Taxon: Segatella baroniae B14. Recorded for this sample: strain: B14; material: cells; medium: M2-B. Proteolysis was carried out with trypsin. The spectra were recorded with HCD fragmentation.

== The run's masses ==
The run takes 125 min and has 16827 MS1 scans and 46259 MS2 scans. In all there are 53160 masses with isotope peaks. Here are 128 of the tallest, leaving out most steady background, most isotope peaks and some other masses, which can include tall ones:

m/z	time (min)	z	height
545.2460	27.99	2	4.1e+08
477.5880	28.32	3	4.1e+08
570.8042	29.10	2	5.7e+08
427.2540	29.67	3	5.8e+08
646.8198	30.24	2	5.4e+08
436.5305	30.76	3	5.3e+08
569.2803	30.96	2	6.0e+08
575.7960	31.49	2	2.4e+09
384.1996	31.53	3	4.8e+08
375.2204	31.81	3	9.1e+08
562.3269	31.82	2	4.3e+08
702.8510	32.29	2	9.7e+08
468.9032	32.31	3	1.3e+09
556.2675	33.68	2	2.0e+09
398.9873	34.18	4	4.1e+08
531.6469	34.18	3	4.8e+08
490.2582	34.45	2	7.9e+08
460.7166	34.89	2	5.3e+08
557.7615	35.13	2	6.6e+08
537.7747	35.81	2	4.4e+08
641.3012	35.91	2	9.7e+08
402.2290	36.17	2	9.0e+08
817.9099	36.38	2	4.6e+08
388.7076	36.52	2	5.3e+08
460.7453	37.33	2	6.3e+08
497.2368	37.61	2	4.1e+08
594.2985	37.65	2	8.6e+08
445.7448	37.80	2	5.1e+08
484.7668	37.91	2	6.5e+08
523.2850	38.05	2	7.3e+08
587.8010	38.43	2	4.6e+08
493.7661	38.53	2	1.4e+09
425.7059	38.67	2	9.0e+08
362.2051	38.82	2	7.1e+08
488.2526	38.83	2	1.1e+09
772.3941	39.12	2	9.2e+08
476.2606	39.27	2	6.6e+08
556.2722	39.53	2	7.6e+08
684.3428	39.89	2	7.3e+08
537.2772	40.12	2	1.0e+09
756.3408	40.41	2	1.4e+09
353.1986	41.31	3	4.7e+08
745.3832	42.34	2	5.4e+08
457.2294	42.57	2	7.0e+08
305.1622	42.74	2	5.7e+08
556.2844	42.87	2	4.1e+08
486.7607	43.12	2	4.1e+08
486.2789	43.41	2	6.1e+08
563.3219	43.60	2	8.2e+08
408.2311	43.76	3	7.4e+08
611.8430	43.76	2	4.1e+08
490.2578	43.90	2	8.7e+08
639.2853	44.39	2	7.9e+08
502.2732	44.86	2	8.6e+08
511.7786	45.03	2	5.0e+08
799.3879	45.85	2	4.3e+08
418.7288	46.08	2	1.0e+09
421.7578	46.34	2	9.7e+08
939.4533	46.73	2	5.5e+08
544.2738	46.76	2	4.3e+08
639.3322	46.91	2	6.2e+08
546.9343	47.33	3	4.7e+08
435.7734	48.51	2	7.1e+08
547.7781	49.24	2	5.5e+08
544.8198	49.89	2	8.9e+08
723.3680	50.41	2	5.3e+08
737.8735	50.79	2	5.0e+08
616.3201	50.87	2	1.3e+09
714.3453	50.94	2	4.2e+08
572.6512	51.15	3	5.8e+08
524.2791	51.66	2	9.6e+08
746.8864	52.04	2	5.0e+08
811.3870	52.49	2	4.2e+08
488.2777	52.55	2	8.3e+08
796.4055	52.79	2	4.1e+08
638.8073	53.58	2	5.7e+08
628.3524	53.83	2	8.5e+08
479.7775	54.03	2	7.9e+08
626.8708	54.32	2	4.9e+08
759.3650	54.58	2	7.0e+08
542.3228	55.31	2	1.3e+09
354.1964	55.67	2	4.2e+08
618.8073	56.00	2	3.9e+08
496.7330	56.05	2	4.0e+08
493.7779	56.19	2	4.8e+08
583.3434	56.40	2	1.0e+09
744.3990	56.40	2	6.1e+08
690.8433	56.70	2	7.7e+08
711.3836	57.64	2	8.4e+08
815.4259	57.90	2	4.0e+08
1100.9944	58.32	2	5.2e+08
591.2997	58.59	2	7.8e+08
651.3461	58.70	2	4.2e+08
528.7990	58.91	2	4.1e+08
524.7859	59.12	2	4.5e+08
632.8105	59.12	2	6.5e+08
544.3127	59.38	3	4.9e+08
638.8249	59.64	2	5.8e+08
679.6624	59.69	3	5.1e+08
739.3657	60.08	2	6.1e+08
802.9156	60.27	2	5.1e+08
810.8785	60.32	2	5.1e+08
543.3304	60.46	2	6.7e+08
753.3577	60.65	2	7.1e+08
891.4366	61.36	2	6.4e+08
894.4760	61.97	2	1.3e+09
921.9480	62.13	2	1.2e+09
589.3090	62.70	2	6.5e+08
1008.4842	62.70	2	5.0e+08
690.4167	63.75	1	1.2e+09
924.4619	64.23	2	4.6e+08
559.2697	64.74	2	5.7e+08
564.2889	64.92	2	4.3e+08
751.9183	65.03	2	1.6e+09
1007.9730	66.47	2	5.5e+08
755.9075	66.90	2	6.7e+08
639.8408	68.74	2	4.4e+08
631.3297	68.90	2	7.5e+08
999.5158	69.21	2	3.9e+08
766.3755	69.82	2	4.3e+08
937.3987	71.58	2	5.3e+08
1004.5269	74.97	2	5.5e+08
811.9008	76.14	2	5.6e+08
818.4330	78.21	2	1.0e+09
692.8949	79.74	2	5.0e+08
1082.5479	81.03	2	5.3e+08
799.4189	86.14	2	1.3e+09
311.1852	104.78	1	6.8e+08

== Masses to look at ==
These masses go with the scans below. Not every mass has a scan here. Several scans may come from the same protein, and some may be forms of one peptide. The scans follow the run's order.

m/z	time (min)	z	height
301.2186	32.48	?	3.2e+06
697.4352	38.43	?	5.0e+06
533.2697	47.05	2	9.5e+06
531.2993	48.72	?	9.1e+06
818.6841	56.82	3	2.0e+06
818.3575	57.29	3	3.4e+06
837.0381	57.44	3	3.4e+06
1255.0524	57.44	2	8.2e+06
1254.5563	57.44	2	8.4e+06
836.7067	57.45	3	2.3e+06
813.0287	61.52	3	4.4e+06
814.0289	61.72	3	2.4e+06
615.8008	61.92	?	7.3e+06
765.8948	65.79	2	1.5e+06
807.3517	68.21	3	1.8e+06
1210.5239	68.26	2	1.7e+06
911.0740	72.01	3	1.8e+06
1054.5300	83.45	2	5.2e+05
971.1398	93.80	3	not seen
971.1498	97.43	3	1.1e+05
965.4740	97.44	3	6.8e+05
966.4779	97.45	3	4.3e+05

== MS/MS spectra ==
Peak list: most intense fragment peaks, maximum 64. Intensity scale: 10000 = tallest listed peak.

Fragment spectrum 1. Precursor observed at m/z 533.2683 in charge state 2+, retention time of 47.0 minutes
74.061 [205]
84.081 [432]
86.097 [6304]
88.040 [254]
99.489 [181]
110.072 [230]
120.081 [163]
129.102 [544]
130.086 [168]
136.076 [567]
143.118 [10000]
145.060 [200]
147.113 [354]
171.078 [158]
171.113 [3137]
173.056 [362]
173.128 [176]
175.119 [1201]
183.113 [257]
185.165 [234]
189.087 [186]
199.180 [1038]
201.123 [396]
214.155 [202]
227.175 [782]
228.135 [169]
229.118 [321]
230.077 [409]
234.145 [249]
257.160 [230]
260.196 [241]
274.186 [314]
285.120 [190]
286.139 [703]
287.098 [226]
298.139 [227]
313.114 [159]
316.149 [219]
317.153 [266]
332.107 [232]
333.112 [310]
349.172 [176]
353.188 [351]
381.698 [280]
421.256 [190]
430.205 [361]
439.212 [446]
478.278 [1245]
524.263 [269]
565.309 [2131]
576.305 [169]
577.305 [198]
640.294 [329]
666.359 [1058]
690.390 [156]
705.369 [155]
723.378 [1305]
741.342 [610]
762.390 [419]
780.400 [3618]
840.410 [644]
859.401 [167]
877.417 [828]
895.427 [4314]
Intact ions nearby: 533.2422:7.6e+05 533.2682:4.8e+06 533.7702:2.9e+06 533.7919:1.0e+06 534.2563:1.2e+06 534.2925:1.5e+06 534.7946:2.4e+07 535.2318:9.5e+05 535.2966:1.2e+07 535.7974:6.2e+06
Annotation:
175.119	y1
274.186	y2
421.256	y3
478.278	y4
565.309	y5
666.359	y6
723.378	y7
780.400	y8
895.427	y9
171.113	b2
286.139	b3
257.160	y2-17
705.369	y7-18
353.188	y7-18^2+
762.390	y8-18
381.698	y8-18^2+
877.417	y9-18
439.212	y9-18^2+
143.118	a2
524.263	prec-18^2+
145.060	internal SG
171.078	internal TS-18
173.056	internal DG
189.087	internal TS
201.123	internal LD-28
229.118	internal LD
230.077	internal DGG
74.061	Imm-T
86.097	Imm-L/I
88.040	Imm-D
120.081	Imm-F
Assignment: GLDGGTSGFVR (confident, 99%)

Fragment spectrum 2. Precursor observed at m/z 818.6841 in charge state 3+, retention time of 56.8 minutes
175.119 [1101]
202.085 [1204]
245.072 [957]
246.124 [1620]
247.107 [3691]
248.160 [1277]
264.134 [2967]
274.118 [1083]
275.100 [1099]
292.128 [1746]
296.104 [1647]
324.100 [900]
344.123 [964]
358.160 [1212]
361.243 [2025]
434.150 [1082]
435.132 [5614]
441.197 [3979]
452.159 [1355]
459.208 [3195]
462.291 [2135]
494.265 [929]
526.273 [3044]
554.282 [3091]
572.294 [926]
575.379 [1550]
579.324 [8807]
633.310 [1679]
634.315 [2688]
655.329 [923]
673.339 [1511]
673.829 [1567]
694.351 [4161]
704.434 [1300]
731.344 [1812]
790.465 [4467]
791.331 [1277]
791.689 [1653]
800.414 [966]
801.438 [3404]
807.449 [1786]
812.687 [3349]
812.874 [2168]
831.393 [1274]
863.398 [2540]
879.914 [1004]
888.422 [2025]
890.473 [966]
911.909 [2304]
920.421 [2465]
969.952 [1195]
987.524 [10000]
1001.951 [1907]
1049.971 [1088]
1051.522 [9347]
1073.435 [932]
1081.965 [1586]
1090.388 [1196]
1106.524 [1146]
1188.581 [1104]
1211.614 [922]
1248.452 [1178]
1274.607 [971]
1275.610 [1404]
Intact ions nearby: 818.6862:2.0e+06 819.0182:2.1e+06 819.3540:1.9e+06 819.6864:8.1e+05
Annotation:
175.119	y1
579.324	y5
694.351	y6
1051.522	y9
1188.581	y10
1275.610	y11
673.829	y12^2+
731.344	y13^2+
812.874	y14^2+
863.398	y15^2+
920.421	y16^2+
1001.951	y17^2+
1081.965	y18^2+
292.128	b2
452.159	b3
890.473	y8-64
987.524	y9-64
1211.614	y11-64
831.393	y15-64^2+
888.422	y16-64^2+
911.909	y16-17^2+
969.952	y17-64^2+
1049.971	y18-64^2+
274.118	b2-18
275.100	b2-17
434.150	b3-18
435.132	b3-17
1090.388	b8-18
1248.452	b10-18
264.134	a2
812.687	prec-18^3+
296.104	internal YC[+57.0215]-28
324.100	internal YC[+57.0215]
Assignment: QYC[+57.0215]YNTYDASHPM[+15.9949]LN[+0.9840]GLYAR (confident, 98%)

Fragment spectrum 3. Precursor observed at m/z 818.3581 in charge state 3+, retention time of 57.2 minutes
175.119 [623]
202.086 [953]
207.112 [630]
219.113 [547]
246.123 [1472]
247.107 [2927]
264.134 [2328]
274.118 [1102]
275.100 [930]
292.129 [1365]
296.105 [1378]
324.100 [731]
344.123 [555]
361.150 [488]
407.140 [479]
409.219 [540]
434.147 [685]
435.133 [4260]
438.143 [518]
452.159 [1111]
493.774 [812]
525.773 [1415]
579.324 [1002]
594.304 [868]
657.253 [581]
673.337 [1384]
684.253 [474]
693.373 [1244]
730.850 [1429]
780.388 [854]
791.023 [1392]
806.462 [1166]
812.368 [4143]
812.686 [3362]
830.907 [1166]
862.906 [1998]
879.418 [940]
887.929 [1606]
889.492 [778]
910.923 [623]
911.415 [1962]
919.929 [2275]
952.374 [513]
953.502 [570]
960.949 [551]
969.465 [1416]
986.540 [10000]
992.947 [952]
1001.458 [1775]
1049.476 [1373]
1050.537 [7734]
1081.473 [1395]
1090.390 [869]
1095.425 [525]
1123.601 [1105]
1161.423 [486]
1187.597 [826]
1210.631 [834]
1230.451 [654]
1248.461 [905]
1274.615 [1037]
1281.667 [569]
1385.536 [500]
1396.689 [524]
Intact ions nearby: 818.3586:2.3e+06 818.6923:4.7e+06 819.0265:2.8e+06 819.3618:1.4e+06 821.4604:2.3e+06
Relative to scan 2, this peptide measures about 0.98 Da lighter. Recurring here: scan 2's b2, b3, y1 and y5. Shifted by that mass, divided by the ion's charge: that scan's y6 to 693.373, y9 to 1050.537, y10 to 1187.597, y12^2+ to 673.337, y13^2+ to 730.850.
Annotation:
175.119	y1
409.219	y3
579.324	y5
693.373	y6
1050.537	y9
525.773	y9^2+
1187.597	y10
594.304	y10^2+
673.337	y12^2+
730.850	y13^2+
862.906	y15^2+
919.929	y16^2+
1001.458	y17^2+
1081.473	y18^2+
292.129	b2
452.159	b3
889.492	y8-64
986.540	y9-64
493.774	y9-64^2+
1123.601	y10-64
1210.631	y11-64
1281.667	y12-64
1396.689	y13-64
830.907	y15-64^2+
887.929	y16-64^2+
910.923	y16-18^2+
911.415	y16-17^2+
969.465	y17-64^2+
992.947	y17-17^2+
1049.476	y18-64^2+
274.118	b2-18
275.100	b2-17
434.147	b3-18
435.133	b3-17
1090.390	b8-18
1161.423	b9-18
1248.461	b10-18
264.134	a2
812.686	prec-17^3+
296.105	internal YC[+57.0215]-28
324.100	internal YC[+57.0215]
438.143	internal C[+57.0215]YN
Assignment: QYC[+57.0215]YNTYDASHPM[+15.9949]LNGLYAR (confident, 99%)

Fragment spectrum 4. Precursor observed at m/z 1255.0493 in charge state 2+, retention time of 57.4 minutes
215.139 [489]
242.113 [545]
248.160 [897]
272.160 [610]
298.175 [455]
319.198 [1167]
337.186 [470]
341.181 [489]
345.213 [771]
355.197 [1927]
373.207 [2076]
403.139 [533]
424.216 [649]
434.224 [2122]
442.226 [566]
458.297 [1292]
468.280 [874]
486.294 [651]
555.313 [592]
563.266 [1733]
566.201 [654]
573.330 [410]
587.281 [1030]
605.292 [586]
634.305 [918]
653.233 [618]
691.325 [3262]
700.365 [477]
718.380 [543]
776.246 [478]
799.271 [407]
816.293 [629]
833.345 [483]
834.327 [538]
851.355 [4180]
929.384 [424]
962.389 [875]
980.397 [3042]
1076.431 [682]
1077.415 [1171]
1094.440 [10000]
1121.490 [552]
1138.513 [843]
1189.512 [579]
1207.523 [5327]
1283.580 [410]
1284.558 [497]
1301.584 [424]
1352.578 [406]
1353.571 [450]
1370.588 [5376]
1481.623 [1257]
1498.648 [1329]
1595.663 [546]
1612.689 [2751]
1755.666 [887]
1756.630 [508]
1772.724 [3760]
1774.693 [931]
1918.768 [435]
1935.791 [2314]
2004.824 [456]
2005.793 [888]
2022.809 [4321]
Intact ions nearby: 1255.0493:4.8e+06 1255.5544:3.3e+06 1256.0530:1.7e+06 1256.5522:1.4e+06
Annotation:
248.160	y2
319.198	y3
434.224	y4
563.266	y5
634.305	y6
691.325	y7
851.355	y8
980.397	y9
1094.440	y10
1207.523	y11
1370.588	y12
1498.648	y13
1612.689	y14
1772.724	y15
1935.791	y16
2022.809	y17
215.139	b2
373.207	b4
486.294	b5
1138.513	b10
1301.584	b11
833.345	y8-18
834.327	y8-17
962.389	y9-18
1076.431	y10-18
1077.415	y10-17
1189.512	y11-18
1352.578	y12-18
1353.571	y12-17
1481.623	y13-17
1595.663	y14-17
1918.768	y16-17
2005.793	y17-17
298.175	b3-18
355.197	b4-18
468.280	b5-18
555.313	b6-18
718.380	b7-18
1121.490	b10-17
1283.580	b11-18
1284.558	b11-17
345.213	a4
458.297	a5
272.160	internal TGI
403.139	internal C[+57.0215]NQ
566.201	internal YC[+57.0215]NQ
Assignment: LTTGISYC[+57.0215]NQYINEC[+57.0215]GAEDATK selected as M+1 (confident, 99%)

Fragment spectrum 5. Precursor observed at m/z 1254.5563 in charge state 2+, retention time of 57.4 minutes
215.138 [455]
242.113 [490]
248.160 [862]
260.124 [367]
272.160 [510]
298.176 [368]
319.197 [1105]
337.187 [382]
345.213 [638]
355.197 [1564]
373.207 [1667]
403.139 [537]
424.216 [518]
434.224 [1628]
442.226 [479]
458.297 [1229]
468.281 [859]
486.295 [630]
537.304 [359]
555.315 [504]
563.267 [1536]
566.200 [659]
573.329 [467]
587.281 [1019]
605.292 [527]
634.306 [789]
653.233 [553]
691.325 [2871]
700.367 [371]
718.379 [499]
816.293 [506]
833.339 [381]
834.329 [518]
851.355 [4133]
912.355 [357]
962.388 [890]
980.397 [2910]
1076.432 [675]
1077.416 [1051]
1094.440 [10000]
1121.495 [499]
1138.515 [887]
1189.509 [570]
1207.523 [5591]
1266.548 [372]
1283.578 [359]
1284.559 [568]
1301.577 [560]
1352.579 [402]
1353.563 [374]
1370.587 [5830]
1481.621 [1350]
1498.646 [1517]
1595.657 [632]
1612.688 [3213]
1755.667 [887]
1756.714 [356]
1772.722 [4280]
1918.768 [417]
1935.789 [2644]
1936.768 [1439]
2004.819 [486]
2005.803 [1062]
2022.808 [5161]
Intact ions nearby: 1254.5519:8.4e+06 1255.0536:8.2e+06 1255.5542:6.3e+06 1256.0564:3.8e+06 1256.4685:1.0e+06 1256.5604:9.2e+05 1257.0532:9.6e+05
Annotation:
248.160	y2
319.197	y3
434.224	y4
563.267	y5
634.306	y6
691.325	y7
851.355	y8
980.397	y9
1094.440	y10
1207.523	y11
1370.587	y12
1498.646	y13
1612.688	y14
1772.722	y15
1935.789	y16
2022.808	y17
215.138	b2
373.207	b4
486.295	b5
573.329	b6
1138.515	b10
1301.577	b11
833.339	y8-18
834.329	y8-17
962.388	y9-18
1076.432	y10-18
1077.416	y10-17
1189.509	y11-18
1352.579	y12-18
1353.563	y12-17
1481.621	y13-17
1595.657	y14-17
1918.768	y16-17
2004.819	y17-18
2005.803	y17-17
298.176	b3-18
355.197	b4-18
468.281	b5-18
555.315	b6-18
718.379	b7-18
1121.495	b10-17
1283.578	b11-18
1284.559	b11-17
345.213	a4
458.297	a5
242.113	internal TTG-18
260.124	internal TTG
272.160	internal TGI
403.139	internal C[+57.0215]NQ
566.200	internal YC[+57.0215]NQ
Assignment: LTTGISYC[+57.0215]NQYINEC[+57.0215]GAEDATK (confident, 99%)

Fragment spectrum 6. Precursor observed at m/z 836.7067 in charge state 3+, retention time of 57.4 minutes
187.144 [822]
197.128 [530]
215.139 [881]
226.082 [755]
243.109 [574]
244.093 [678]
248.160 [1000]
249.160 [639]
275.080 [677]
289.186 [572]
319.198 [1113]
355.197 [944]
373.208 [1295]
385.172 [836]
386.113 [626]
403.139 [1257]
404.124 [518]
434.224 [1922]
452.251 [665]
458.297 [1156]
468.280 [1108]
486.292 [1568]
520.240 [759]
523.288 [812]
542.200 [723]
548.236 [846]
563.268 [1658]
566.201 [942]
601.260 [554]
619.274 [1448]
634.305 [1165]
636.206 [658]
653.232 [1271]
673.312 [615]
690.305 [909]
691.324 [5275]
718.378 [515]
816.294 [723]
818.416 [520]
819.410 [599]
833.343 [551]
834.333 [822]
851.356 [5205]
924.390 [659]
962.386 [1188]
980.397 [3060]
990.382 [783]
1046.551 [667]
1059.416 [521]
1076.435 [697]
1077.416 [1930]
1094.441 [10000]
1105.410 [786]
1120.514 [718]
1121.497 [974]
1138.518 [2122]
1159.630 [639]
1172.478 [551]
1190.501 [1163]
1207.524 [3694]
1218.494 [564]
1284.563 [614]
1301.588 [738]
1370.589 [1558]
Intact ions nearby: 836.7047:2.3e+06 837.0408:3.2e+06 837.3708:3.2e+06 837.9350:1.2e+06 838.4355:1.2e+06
Same neutral mass as scan 5, in a different charge state and at about the same time. Recurring here: scan 5's y5, y6, y7, y8, y9, y10, y11 and y12.
Annotation:
248.160	y2
319.198	y3
434.224	y4
563.268	y5
634.305	y6
691.324	y7
851.356	y8
980.397	y9
1094.441	y10
1207.524	y11
1370.589	y12
215.139	b2
373.208	b4
486.292	b5
1138.518	b10
1301.588	b11
673.312	y7-18
833.343	y8-18
834.333	y8-17
962.386	y9-18
1076.435	y10-18
1077.416	y10-17
1190.501	y11-17
197.128	b2-18
355.197	b4-18
468.280	b5-18
718.378	b7-18
1120.514	b10-18
1121.497	b10-17
1284.563	b11-17
187.144	a2
458.297	a5
226.082	internal NE-18
243.109	internal NQ
244.093	internal NE
275.080	internal C[+57.0215]N
386.113	internal NEC[+57.0215]-18
403.139	internal C[+57.0215]NQ
404.124	internal NEC[+57.0215]
520.240	internal YINE
566.201	internal YC[+57.0215]NQ
Assignment: LTTGISYC[+57.0215]NQYINEC[+57.0215]GAEDATK (confident, 99%)

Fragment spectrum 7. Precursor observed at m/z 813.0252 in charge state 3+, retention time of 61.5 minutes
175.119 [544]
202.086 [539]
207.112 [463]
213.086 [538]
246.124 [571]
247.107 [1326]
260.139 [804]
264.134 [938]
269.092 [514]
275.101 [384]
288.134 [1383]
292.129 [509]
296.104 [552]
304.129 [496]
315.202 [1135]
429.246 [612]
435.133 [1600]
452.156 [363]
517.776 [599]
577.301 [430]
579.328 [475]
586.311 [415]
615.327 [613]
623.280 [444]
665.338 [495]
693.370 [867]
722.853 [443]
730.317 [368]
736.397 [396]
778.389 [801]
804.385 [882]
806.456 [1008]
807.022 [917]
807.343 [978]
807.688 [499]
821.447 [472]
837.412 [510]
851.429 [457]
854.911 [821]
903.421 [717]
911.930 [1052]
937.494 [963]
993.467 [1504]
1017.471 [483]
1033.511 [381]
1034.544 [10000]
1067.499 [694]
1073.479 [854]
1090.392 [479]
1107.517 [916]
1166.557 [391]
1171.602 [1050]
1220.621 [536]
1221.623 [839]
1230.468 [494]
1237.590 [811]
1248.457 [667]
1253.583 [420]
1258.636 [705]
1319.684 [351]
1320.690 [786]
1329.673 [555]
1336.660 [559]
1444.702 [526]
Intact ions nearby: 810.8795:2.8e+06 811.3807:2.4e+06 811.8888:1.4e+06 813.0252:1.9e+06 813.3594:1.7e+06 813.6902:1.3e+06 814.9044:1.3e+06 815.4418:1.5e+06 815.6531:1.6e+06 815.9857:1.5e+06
Against scan 3, this peptide measures about 16.00 Da lighter. The peaks in common include scan 3's b2, b3, y1, y5 and y6. Moved by the same mass, divided by the ion's charge: scan 3's y9 to 1034.544, y9^2+ to 517.776, y10 to 1171.602, y10^2+ to 586.311, y12^2+ to 665.338.
Annotation:
175.119	y1
579.328	y5
693.370	y6
806.456	y7
937.494	y8
1034.544	y9
517.776	y9^2+
1171.602	y10
586.311	y10^2+
1258.636	y11
1329.673	y12
665.338	y12^2+
1444.702	y13
722.853	y13^2+
804.385	y14^2+
854.911	y15^2+
911.930	y16^2+
993.467	y17^2+
1073.479	y18^2+
292.129	b2
452.156	b3
903.421	y16-17^2+
275.101	b2-17
435.133	b3-17
1090.392	b8-18
1248.457	b10-18
264.134	a2
807.022	prec-18^3+
Assignment: QYC[+57.0215]YNTYDASHPMLNGLYAR (confident, 99%)
Likely interfering peptide: AAGMGDVGAATDPDVNSQYWNPAK [z=3] - y3 315.202, y4 429.246, y5 615.327, b9 730.317, y6 778.389, y9 1107.517

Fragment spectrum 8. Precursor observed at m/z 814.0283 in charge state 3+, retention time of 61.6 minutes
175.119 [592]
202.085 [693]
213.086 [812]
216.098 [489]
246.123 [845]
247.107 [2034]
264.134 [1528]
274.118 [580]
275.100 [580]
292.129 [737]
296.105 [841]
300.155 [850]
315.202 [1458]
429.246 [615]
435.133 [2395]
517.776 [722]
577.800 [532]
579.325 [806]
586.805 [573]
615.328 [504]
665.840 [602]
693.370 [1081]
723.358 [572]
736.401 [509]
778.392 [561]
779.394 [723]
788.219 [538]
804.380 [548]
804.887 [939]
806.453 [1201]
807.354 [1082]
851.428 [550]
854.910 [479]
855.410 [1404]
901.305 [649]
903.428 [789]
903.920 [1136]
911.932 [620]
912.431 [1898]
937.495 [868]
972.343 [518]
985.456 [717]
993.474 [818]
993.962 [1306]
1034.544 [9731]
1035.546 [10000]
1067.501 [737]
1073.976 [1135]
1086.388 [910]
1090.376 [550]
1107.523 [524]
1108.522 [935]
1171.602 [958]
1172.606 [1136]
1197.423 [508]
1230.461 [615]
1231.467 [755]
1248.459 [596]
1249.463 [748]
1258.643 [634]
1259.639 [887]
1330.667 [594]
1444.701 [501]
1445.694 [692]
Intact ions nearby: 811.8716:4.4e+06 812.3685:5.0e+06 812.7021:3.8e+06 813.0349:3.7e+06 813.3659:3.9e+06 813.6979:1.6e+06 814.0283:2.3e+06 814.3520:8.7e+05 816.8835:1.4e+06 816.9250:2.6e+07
Annotation:
175.119	y1
579.325	y5
693.370	y6
806.453	y7
937.495	y8
1034.544	y9
517.776	y9^2+
1171.602	y10
1258.643	y11
1444.701	y13
804.380	y14^2+
854.910	y15^2+
911.932	y16^2+
993.474	y17^2+
292.129	b2
903.428	y16-17^2+
274.118	b2-18
275.100	b2-17
435.133	b3-17
1248.459	b10-18
264.134	a2
807.354	prec-17^3+
216.098	internal NT
804.887	y14^2+ M+1
855.410	y15^2+ M+1
912.431	y16^2+ M+1
1035.546	y9 M+1
1172.606	y10 M+1
1249.463	b10-18 M+1
1259.639	y11 M+1
1445.694	y13 M+1
Assignment: QYC[+57.0215]YNTYDASHPMLNGLYAR selected as M+3 (tentative, 60%) / QYC[+57.0215]YN[+0.9840]TYDASHPMLNGLYAR selected as M+2 (tentative, 40%)
Either deamidation, or the instrument picked a heavier isotope.

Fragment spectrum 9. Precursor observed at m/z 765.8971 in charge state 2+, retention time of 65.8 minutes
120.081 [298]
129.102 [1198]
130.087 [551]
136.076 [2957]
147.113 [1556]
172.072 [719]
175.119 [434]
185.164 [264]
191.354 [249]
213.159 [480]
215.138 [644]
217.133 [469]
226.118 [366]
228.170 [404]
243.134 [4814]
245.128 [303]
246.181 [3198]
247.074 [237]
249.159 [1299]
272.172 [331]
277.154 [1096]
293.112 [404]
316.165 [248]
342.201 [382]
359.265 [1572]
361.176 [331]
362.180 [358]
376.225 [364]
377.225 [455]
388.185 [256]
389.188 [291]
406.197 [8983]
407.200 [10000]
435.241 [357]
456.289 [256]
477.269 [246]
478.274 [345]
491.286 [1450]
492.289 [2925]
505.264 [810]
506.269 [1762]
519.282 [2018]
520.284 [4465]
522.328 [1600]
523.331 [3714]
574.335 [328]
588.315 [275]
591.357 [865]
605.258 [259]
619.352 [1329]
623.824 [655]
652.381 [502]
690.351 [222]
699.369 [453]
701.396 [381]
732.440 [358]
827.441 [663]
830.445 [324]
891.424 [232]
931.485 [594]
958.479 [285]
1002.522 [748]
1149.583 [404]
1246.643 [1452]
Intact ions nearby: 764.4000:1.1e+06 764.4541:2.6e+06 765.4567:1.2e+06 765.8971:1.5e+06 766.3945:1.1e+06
Annotation:
175.119	y1
588.315	y5
701.396	y6
830.445	y7
931.485	y8
1002.522	y9
1149.583	y10
1246.643	y11
623.824	y11^2+
172.072	b2
120.081	Imm-F
Assignment: GNIPFATELTNPTR (fairly confident, 90%)

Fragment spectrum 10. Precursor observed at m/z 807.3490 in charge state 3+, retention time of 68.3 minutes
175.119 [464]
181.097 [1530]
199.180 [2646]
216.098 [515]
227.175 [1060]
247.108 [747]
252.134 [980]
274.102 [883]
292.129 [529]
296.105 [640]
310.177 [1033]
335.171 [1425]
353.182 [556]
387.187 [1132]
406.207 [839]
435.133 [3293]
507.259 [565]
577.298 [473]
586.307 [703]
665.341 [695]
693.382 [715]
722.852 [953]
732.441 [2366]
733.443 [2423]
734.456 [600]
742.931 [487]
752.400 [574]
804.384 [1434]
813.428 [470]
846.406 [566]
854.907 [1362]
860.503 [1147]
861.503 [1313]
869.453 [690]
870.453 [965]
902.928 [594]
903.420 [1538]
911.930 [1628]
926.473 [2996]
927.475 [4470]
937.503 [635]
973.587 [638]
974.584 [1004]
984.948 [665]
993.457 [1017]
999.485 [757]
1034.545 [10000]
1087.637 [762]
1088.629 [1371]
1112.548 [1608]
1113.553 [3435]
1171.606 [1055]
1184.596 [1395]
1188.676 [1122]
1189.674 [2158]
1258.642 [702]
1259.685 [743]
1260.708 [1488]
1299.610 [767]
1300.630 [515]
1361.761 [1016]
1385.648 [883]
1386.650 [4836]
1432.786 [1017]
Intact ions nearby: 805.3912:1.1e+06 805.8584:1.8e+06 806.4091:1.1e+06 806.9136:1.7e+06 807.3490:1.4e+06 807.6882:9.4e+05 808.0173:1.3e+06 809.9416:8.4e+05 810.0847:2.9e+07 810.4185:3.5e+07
Compared with scan 7, this peptide measures about 17.03 Da lighter. The peaks in common include that scan's y10^2+, y11, y12^2+, y13^2+, y14^2+, y15^2+, y16^2+ and y17^2+. Shifted by that mass: that scan's b3 to 435.133.
Annotation:
175.119	y1
937.503	y8
1034.545	y9
1171.606	y10
586.307	y10^2+
1258.642	y11
665.341	y12^2+
722.852	y13^2+
804.384	y14^2+
854.907	y15^2+
911.930	y16^2+
993.457	y17^2+
435.133	b3
846.406	y15-17^2+
902.928	y16-18^2+
903.420	y16-17^2+
984.948	y17-17^2+
247.108	a2
274.102	internal DAS
Assignment: [-17.0265]-QYC[+57.0215]YNTYDASHPMLNGLYAR (confident, 99%)
Likely interfering peptide: IISDAWGGNQFIYK [z=2] - b2 227.175, y2 310.177, y7 869.453, y8 926.473, y9 1112.548, y12 1385.648

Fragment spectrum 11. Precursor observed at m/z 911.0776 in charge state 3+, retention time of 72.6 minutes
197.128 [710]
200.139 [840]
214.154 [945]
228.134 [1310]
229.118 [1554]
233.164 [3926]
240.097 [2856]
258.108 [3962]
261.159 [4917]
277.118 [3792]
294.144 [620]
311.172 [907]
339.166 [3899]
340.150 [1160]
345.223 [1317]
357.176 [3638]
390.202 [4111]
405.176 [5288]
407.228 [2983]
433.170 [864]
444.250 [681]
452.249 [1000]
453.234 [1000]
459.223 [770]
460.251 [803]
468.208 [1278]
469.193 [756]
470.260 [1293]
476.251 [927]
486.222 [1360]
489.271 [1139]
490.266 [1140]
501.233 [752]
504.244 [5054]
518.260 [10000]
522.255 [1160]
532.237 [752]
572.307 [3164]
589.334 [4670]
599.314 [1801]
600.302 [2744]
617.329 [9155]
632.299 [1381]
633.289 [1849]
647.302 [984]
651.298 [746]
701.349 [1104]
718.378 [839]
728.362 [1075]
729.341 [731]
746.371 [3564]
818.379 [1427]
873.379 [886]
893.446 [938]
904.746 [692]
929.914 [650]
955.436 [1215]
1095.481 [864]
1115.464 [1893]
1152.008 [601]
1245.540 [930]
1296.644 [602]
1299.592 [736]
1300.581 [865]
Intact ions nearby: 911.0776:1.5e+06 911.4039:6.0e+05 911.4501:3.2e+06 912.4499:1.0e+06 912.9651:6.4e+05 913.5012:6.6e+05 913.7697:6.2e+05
Annotation:
345.223	y3
460.251	y4
632.299	y6
818.379	y7
955.436	y8
1115.464	y9
1299.592	y11
873.379	y15^2+
929.914	y16^2+
1152.008	y20^2+
214.154	a2
904.746	prec-18^3+
Assignment: QLWNSNELTTDEAIC[+57.0215]HWGDDGIR selected as M+1 (fairly confident, 85%)

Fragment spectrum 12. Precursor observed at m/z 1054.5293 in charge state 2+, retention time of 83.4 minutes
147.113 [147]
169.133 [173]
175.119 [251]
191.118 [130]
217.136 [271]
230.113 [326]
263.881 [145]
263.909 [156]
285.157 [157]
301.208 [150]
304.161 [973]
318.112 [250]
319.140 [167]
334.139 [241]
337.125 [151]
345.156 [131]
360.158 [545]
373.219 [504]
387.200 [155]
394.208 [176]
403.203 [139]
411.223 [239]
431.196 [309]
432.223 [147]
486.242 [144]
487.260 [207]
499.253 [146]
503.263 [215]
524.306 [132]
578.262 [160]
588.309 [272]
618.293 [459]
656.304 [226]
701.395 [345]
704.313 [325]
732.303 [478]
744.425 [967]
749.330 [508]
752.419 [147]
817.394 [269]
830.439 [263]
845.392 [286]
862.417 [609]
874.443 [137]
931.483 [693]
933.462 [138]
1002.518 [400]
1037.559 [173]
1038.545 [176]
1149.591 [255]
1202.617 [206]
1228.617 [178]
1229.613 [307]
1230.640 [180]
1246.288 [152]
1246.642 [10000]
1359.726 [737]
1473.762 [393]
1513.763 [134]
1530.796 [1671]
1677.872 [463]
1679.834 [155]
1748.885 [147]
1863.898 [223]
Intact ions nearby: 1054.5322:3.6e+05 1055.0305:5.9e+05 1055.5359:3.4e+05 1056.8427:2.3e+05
Compared with scan 9, the neutral mass is about 577.26 Da heavier. Shared peaks include scan 9's y1, y5, y6, y7, y8, y9, y10 and y11. Moved by the same mass: scan 9's b2 to 749.330 (b7 here).
Annotation:
175.119	y1
373.219	y3
487.260	y4
588.309	y5
701.395	y6
830.439	y7
931.483	y8
1002.518	y9
1149.591	y10
1246.642	y11
1359.726	y12
1473.762	y13
1530.796	y14
1677.872	y15
1748.885	y16
360.158	b3
431.196	b4
578.262	b5
749.330	b7
862.417	b8
1228.617	y11-18
1229.613	y11-17
1513.763	y14-17
732.303	b7-17
845.392	b8-17
217.136	a2
403.203	a4
285.157	internal GNI
318.112	internal MDA
319.140	internal FGN
334.139	internal DAF
432.223	internal FGNI
Assignment: LMDAFGNIPFATELTNPTR (confident, 99%)

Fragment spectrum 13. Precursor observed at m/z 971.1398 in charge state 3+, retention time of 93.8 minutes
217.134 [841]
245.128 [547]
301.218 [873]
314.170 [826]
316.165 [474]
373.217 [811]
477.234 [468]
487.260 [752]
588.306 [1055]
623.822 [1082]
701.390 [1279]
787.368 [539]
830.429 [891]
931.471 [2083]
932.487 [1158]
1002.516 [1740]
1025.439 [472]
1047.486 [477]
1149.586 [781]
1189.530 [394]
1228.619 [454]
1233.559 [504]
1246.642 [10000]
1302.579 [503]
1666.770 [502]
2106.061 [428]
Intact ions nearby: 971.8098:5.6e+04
Annotation:
373.217	y3
487.260	y4
588.306	y5
701.390	y6
830.429	y7
931.471	y8
1002.516	y9
1149.586	y10
1246.642	y11
623.822	y11^2+
314.170	b3
477.234	b4
787.368	b6
1047.486	b8
1233.559	b10
1228.619	y11-18
217.134	internal PF-28
245.128	internal PF
316.165	internal PFA
Assignment: ALEYYFLM[+15.9949]DAFGNIPFATELTNPTR selected as M+1 (confident, 98%)

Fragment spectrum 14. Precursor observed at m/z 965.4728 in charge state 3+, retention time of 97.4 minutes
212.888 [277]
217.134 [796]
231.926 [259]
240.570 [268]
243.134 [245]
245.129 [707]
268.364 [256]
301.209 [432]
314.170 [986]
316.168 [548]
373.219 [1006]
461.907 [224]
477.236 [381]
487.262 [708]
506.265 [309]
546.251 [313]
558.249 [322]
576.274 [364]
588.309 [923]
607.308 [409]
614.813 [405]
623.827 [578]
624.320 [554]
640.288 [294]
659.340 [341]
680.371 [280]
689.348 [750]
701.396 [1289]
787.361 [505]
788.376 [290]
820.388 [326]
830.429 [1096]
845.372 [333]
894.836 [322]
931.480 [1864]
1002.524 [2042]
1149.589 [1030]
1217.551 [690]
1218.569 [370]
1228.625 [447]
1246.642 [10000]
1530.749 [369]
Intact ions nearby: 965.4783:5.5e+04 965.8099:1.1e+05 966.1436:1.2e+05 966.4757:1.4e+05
Compared with scan 12, the neutral mass is about 786.35 Da heavier. Shared peaks include that scan's y4, y5, y6, y7, y8, y9, y10 and y11. Moved by the same mass: that scan's b4 to 1217.551 (b10 here).
Annotation:
373.219	y3
487.262	y4
588.309	y5
701.396	y6
830.429	y7
931.480	y8
1002.524	y9
1149.589	y10
1246.642	y11
623.827	y11^2+
680.371	y12^2+
314.170	b3
477.236	b4
640.288	b5
787.361	b6
1217.551	b10
1228.625	y11-18
614.813	y11-18^2+
217.134	internal PF-28
243.134	internal LE
245.129	internal PF
659.340	internal PFATEL
Assignment: ALEYYFLMDAFGNIPFATELTNPTR (confident, 99%)

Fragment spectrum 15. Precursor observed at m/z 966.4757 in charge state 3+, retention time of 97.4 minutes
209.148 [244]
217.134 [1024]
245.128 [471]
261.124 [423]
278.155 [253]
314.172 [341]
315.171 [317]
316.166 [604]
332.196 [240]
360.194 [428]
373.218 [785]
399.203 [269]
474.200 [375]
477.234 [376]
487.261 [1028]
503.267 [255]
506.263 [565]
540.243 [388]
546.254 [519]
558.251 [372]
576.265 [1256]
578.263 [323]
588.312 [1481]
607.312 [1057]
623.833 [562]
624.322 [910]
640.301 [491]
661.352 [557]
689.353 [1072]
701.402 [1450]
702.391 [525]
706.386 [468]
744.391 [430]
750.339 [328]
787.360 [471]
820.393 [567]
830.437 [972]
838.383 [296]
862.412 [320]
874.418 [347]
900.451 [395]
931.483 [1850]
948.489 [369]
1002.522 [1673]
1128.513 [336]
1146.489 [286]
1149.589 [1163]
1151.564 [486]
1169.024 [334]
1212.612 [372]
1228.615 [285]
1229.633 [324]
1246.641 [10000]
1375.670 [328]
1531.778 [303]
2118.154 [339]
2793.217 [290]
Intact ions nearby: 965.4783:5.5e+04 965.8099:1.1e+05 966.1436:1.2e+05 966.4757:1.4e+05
Annotation:
373.218	y3
487.261	y4
588.312	y5
701.402	y6
830.437	y7
931.483	y8
1002.522	y9
1149.589	y10
1246.641	y11
623.833	y11^2+
314.172	b3
477.234	b4
640.301	b5
787.360	b6
900.451	b7
1228.615	y11-18
1229.633	y11-17
1128.513	b9-18
217.134	internal PF-28
245.128	internal PF
316.166	internal PFA
474.200	internal YYF
546.254	internal PFATE
Assignment: ALEYYFLMDAFGNIPFATELTNPTR selected as M+3 (leaning, 75%) / ALEYYFLMDAFGN[+0.9840]IPFATELTNPTR selected as M+2 (doubtful, 20%)
Either deamidation, or the instrument picked a heavier isotope.

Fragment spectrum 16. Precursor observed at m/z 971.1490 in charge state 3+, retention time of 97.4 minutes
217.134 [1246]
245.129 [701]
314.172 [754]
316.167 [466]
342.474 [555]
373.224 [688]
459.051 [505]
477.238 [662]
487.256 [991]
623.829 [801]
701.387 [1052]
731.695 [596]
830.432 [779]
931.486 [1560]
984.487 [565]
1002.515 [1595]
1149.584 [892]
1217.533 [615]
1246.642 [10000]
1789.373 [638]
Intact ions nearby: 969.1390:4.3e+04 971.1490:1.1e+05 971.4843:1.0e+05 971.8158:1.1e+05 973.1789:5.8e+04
Annotation:
373.224	y3
487.256	y4
701.387	y6
830.432	y7
931.486	y8
1002.515	y9
1149.584	y10
1246.642	y11
623.829	y11^2+
314.172	b3
477.238	b4
217.134	internal PF-28
245.129	internal PF
316.167	internal PFA
Assignment: ALEYYFLM[+15.9949]DAFGNIPFATELTNPTR selected as M+1 (fairly confident, 85%) / ALEYYFLM[+15.9949]DAFGN[+0.9840]IPFATELTNPTR (doubtful, 5%)
Either deamidation, or the instrument picked a heavier isotope.

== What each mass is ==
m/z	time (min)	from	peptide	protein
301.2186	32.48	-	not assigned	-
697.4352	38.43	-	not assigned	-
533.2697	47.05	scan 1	GLDGGTSGFVR	Outer membrane protein (D8DXY2)
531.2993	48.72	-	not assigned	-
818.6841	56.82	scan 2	QYC[+57.0215]YNTYDASHPM[+15.9949]LN[+0.9840]GLYAR	Outer membrane protein (D8DXY2)
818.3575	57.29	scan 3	QYC[+57.0215]YNTYDASHPM[+15.9949]LNGLYAR	Outer membrane protein (D8DXY2)
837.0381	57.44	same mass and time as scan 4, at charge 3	LTTGISYC[+57.0215]NQYINEC[+57.0215]GAEDATK selected as M+1	Outer membrane protein (D8DXY2)
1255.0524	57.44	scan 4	LTTGISYC[+57.0215]NQYINEC[+57.0215]GAEDATK selected as M+1	Outer membrane protein (D8DXY2)
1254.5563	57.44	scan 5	LTTGISYC[+57.0215]NQYINEC[+57.0215]GAEDATK	Outer membrane protein (D8DXY2)
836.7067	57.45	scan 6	LTTGISYC[+57.0215]NQYINEC[+57.0215]GAEDATK	Outer membrane protein (D8DXY2)
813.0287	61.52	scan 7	QYC[+57.0215]YNTYDASHPMLNGLYAR	Outer membrane protein (D8DXY2)
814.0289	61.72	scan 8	QYC[+57.0215]YNTYDASHPMLNGLYAR selected as M+3 (uncertain)	Outer membrane protein (D8DXY2)
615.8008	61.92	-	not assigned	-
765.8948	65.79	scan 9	GNIPFATELTNPTR	Outer membrane protein (D8DXY2)
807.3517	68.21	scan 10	[-17.0265]-QYC[+57.0215]YNTYDASHPMLNGLYAR	Outer membrane protein (D8DXY2)
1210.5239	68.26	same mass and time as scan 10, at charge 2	[-17.0265]-QYC[+57.0215]YNTYDASHPMLNGLYAR	Outer membrane protein (D8DXY2)
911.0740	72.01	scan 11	QLWNSNELTTDEAIC[+57.0215]HWGDDGIR selected as M+1	Outer membrane protein (D8DXY2)
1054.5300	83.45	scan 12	LMDAFGNIPFATELTNPTR	Outer membrane protein (D8DXY2)
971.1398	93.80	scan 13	ALEYYFLM[+15.9949]DAFGNIPFATELTNPTR selected as M+1	Outer membrane protein (D8DXY2)
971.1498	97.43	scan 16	ALEYYFLM[+15.9949]DAFGNIPFATELTNPTR selected as M+1	Outer membrane protein (D8DXY2)
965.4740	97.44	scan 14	ALEYYFLMDAFGNIPFATELTNPTR	Outer membrane protein (D8DXY2)
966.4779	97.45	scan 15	ALEYYFLMDAFGNIPFATELTNPTR selected as M+3 (uncertain)	Outer membrane protein (D8DXY2)

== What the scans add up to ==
- Scans 1, 2, 3, 4, 5, 6, 7, 8, 9, 10, 11, 12, 13, 14, 15 and 16: 7 peptides of Outer membrane protein (PBR_0331, D8DXY2, Segatella baroniae). These scans cover residues 69-144 and 153-177 of its 537 residues.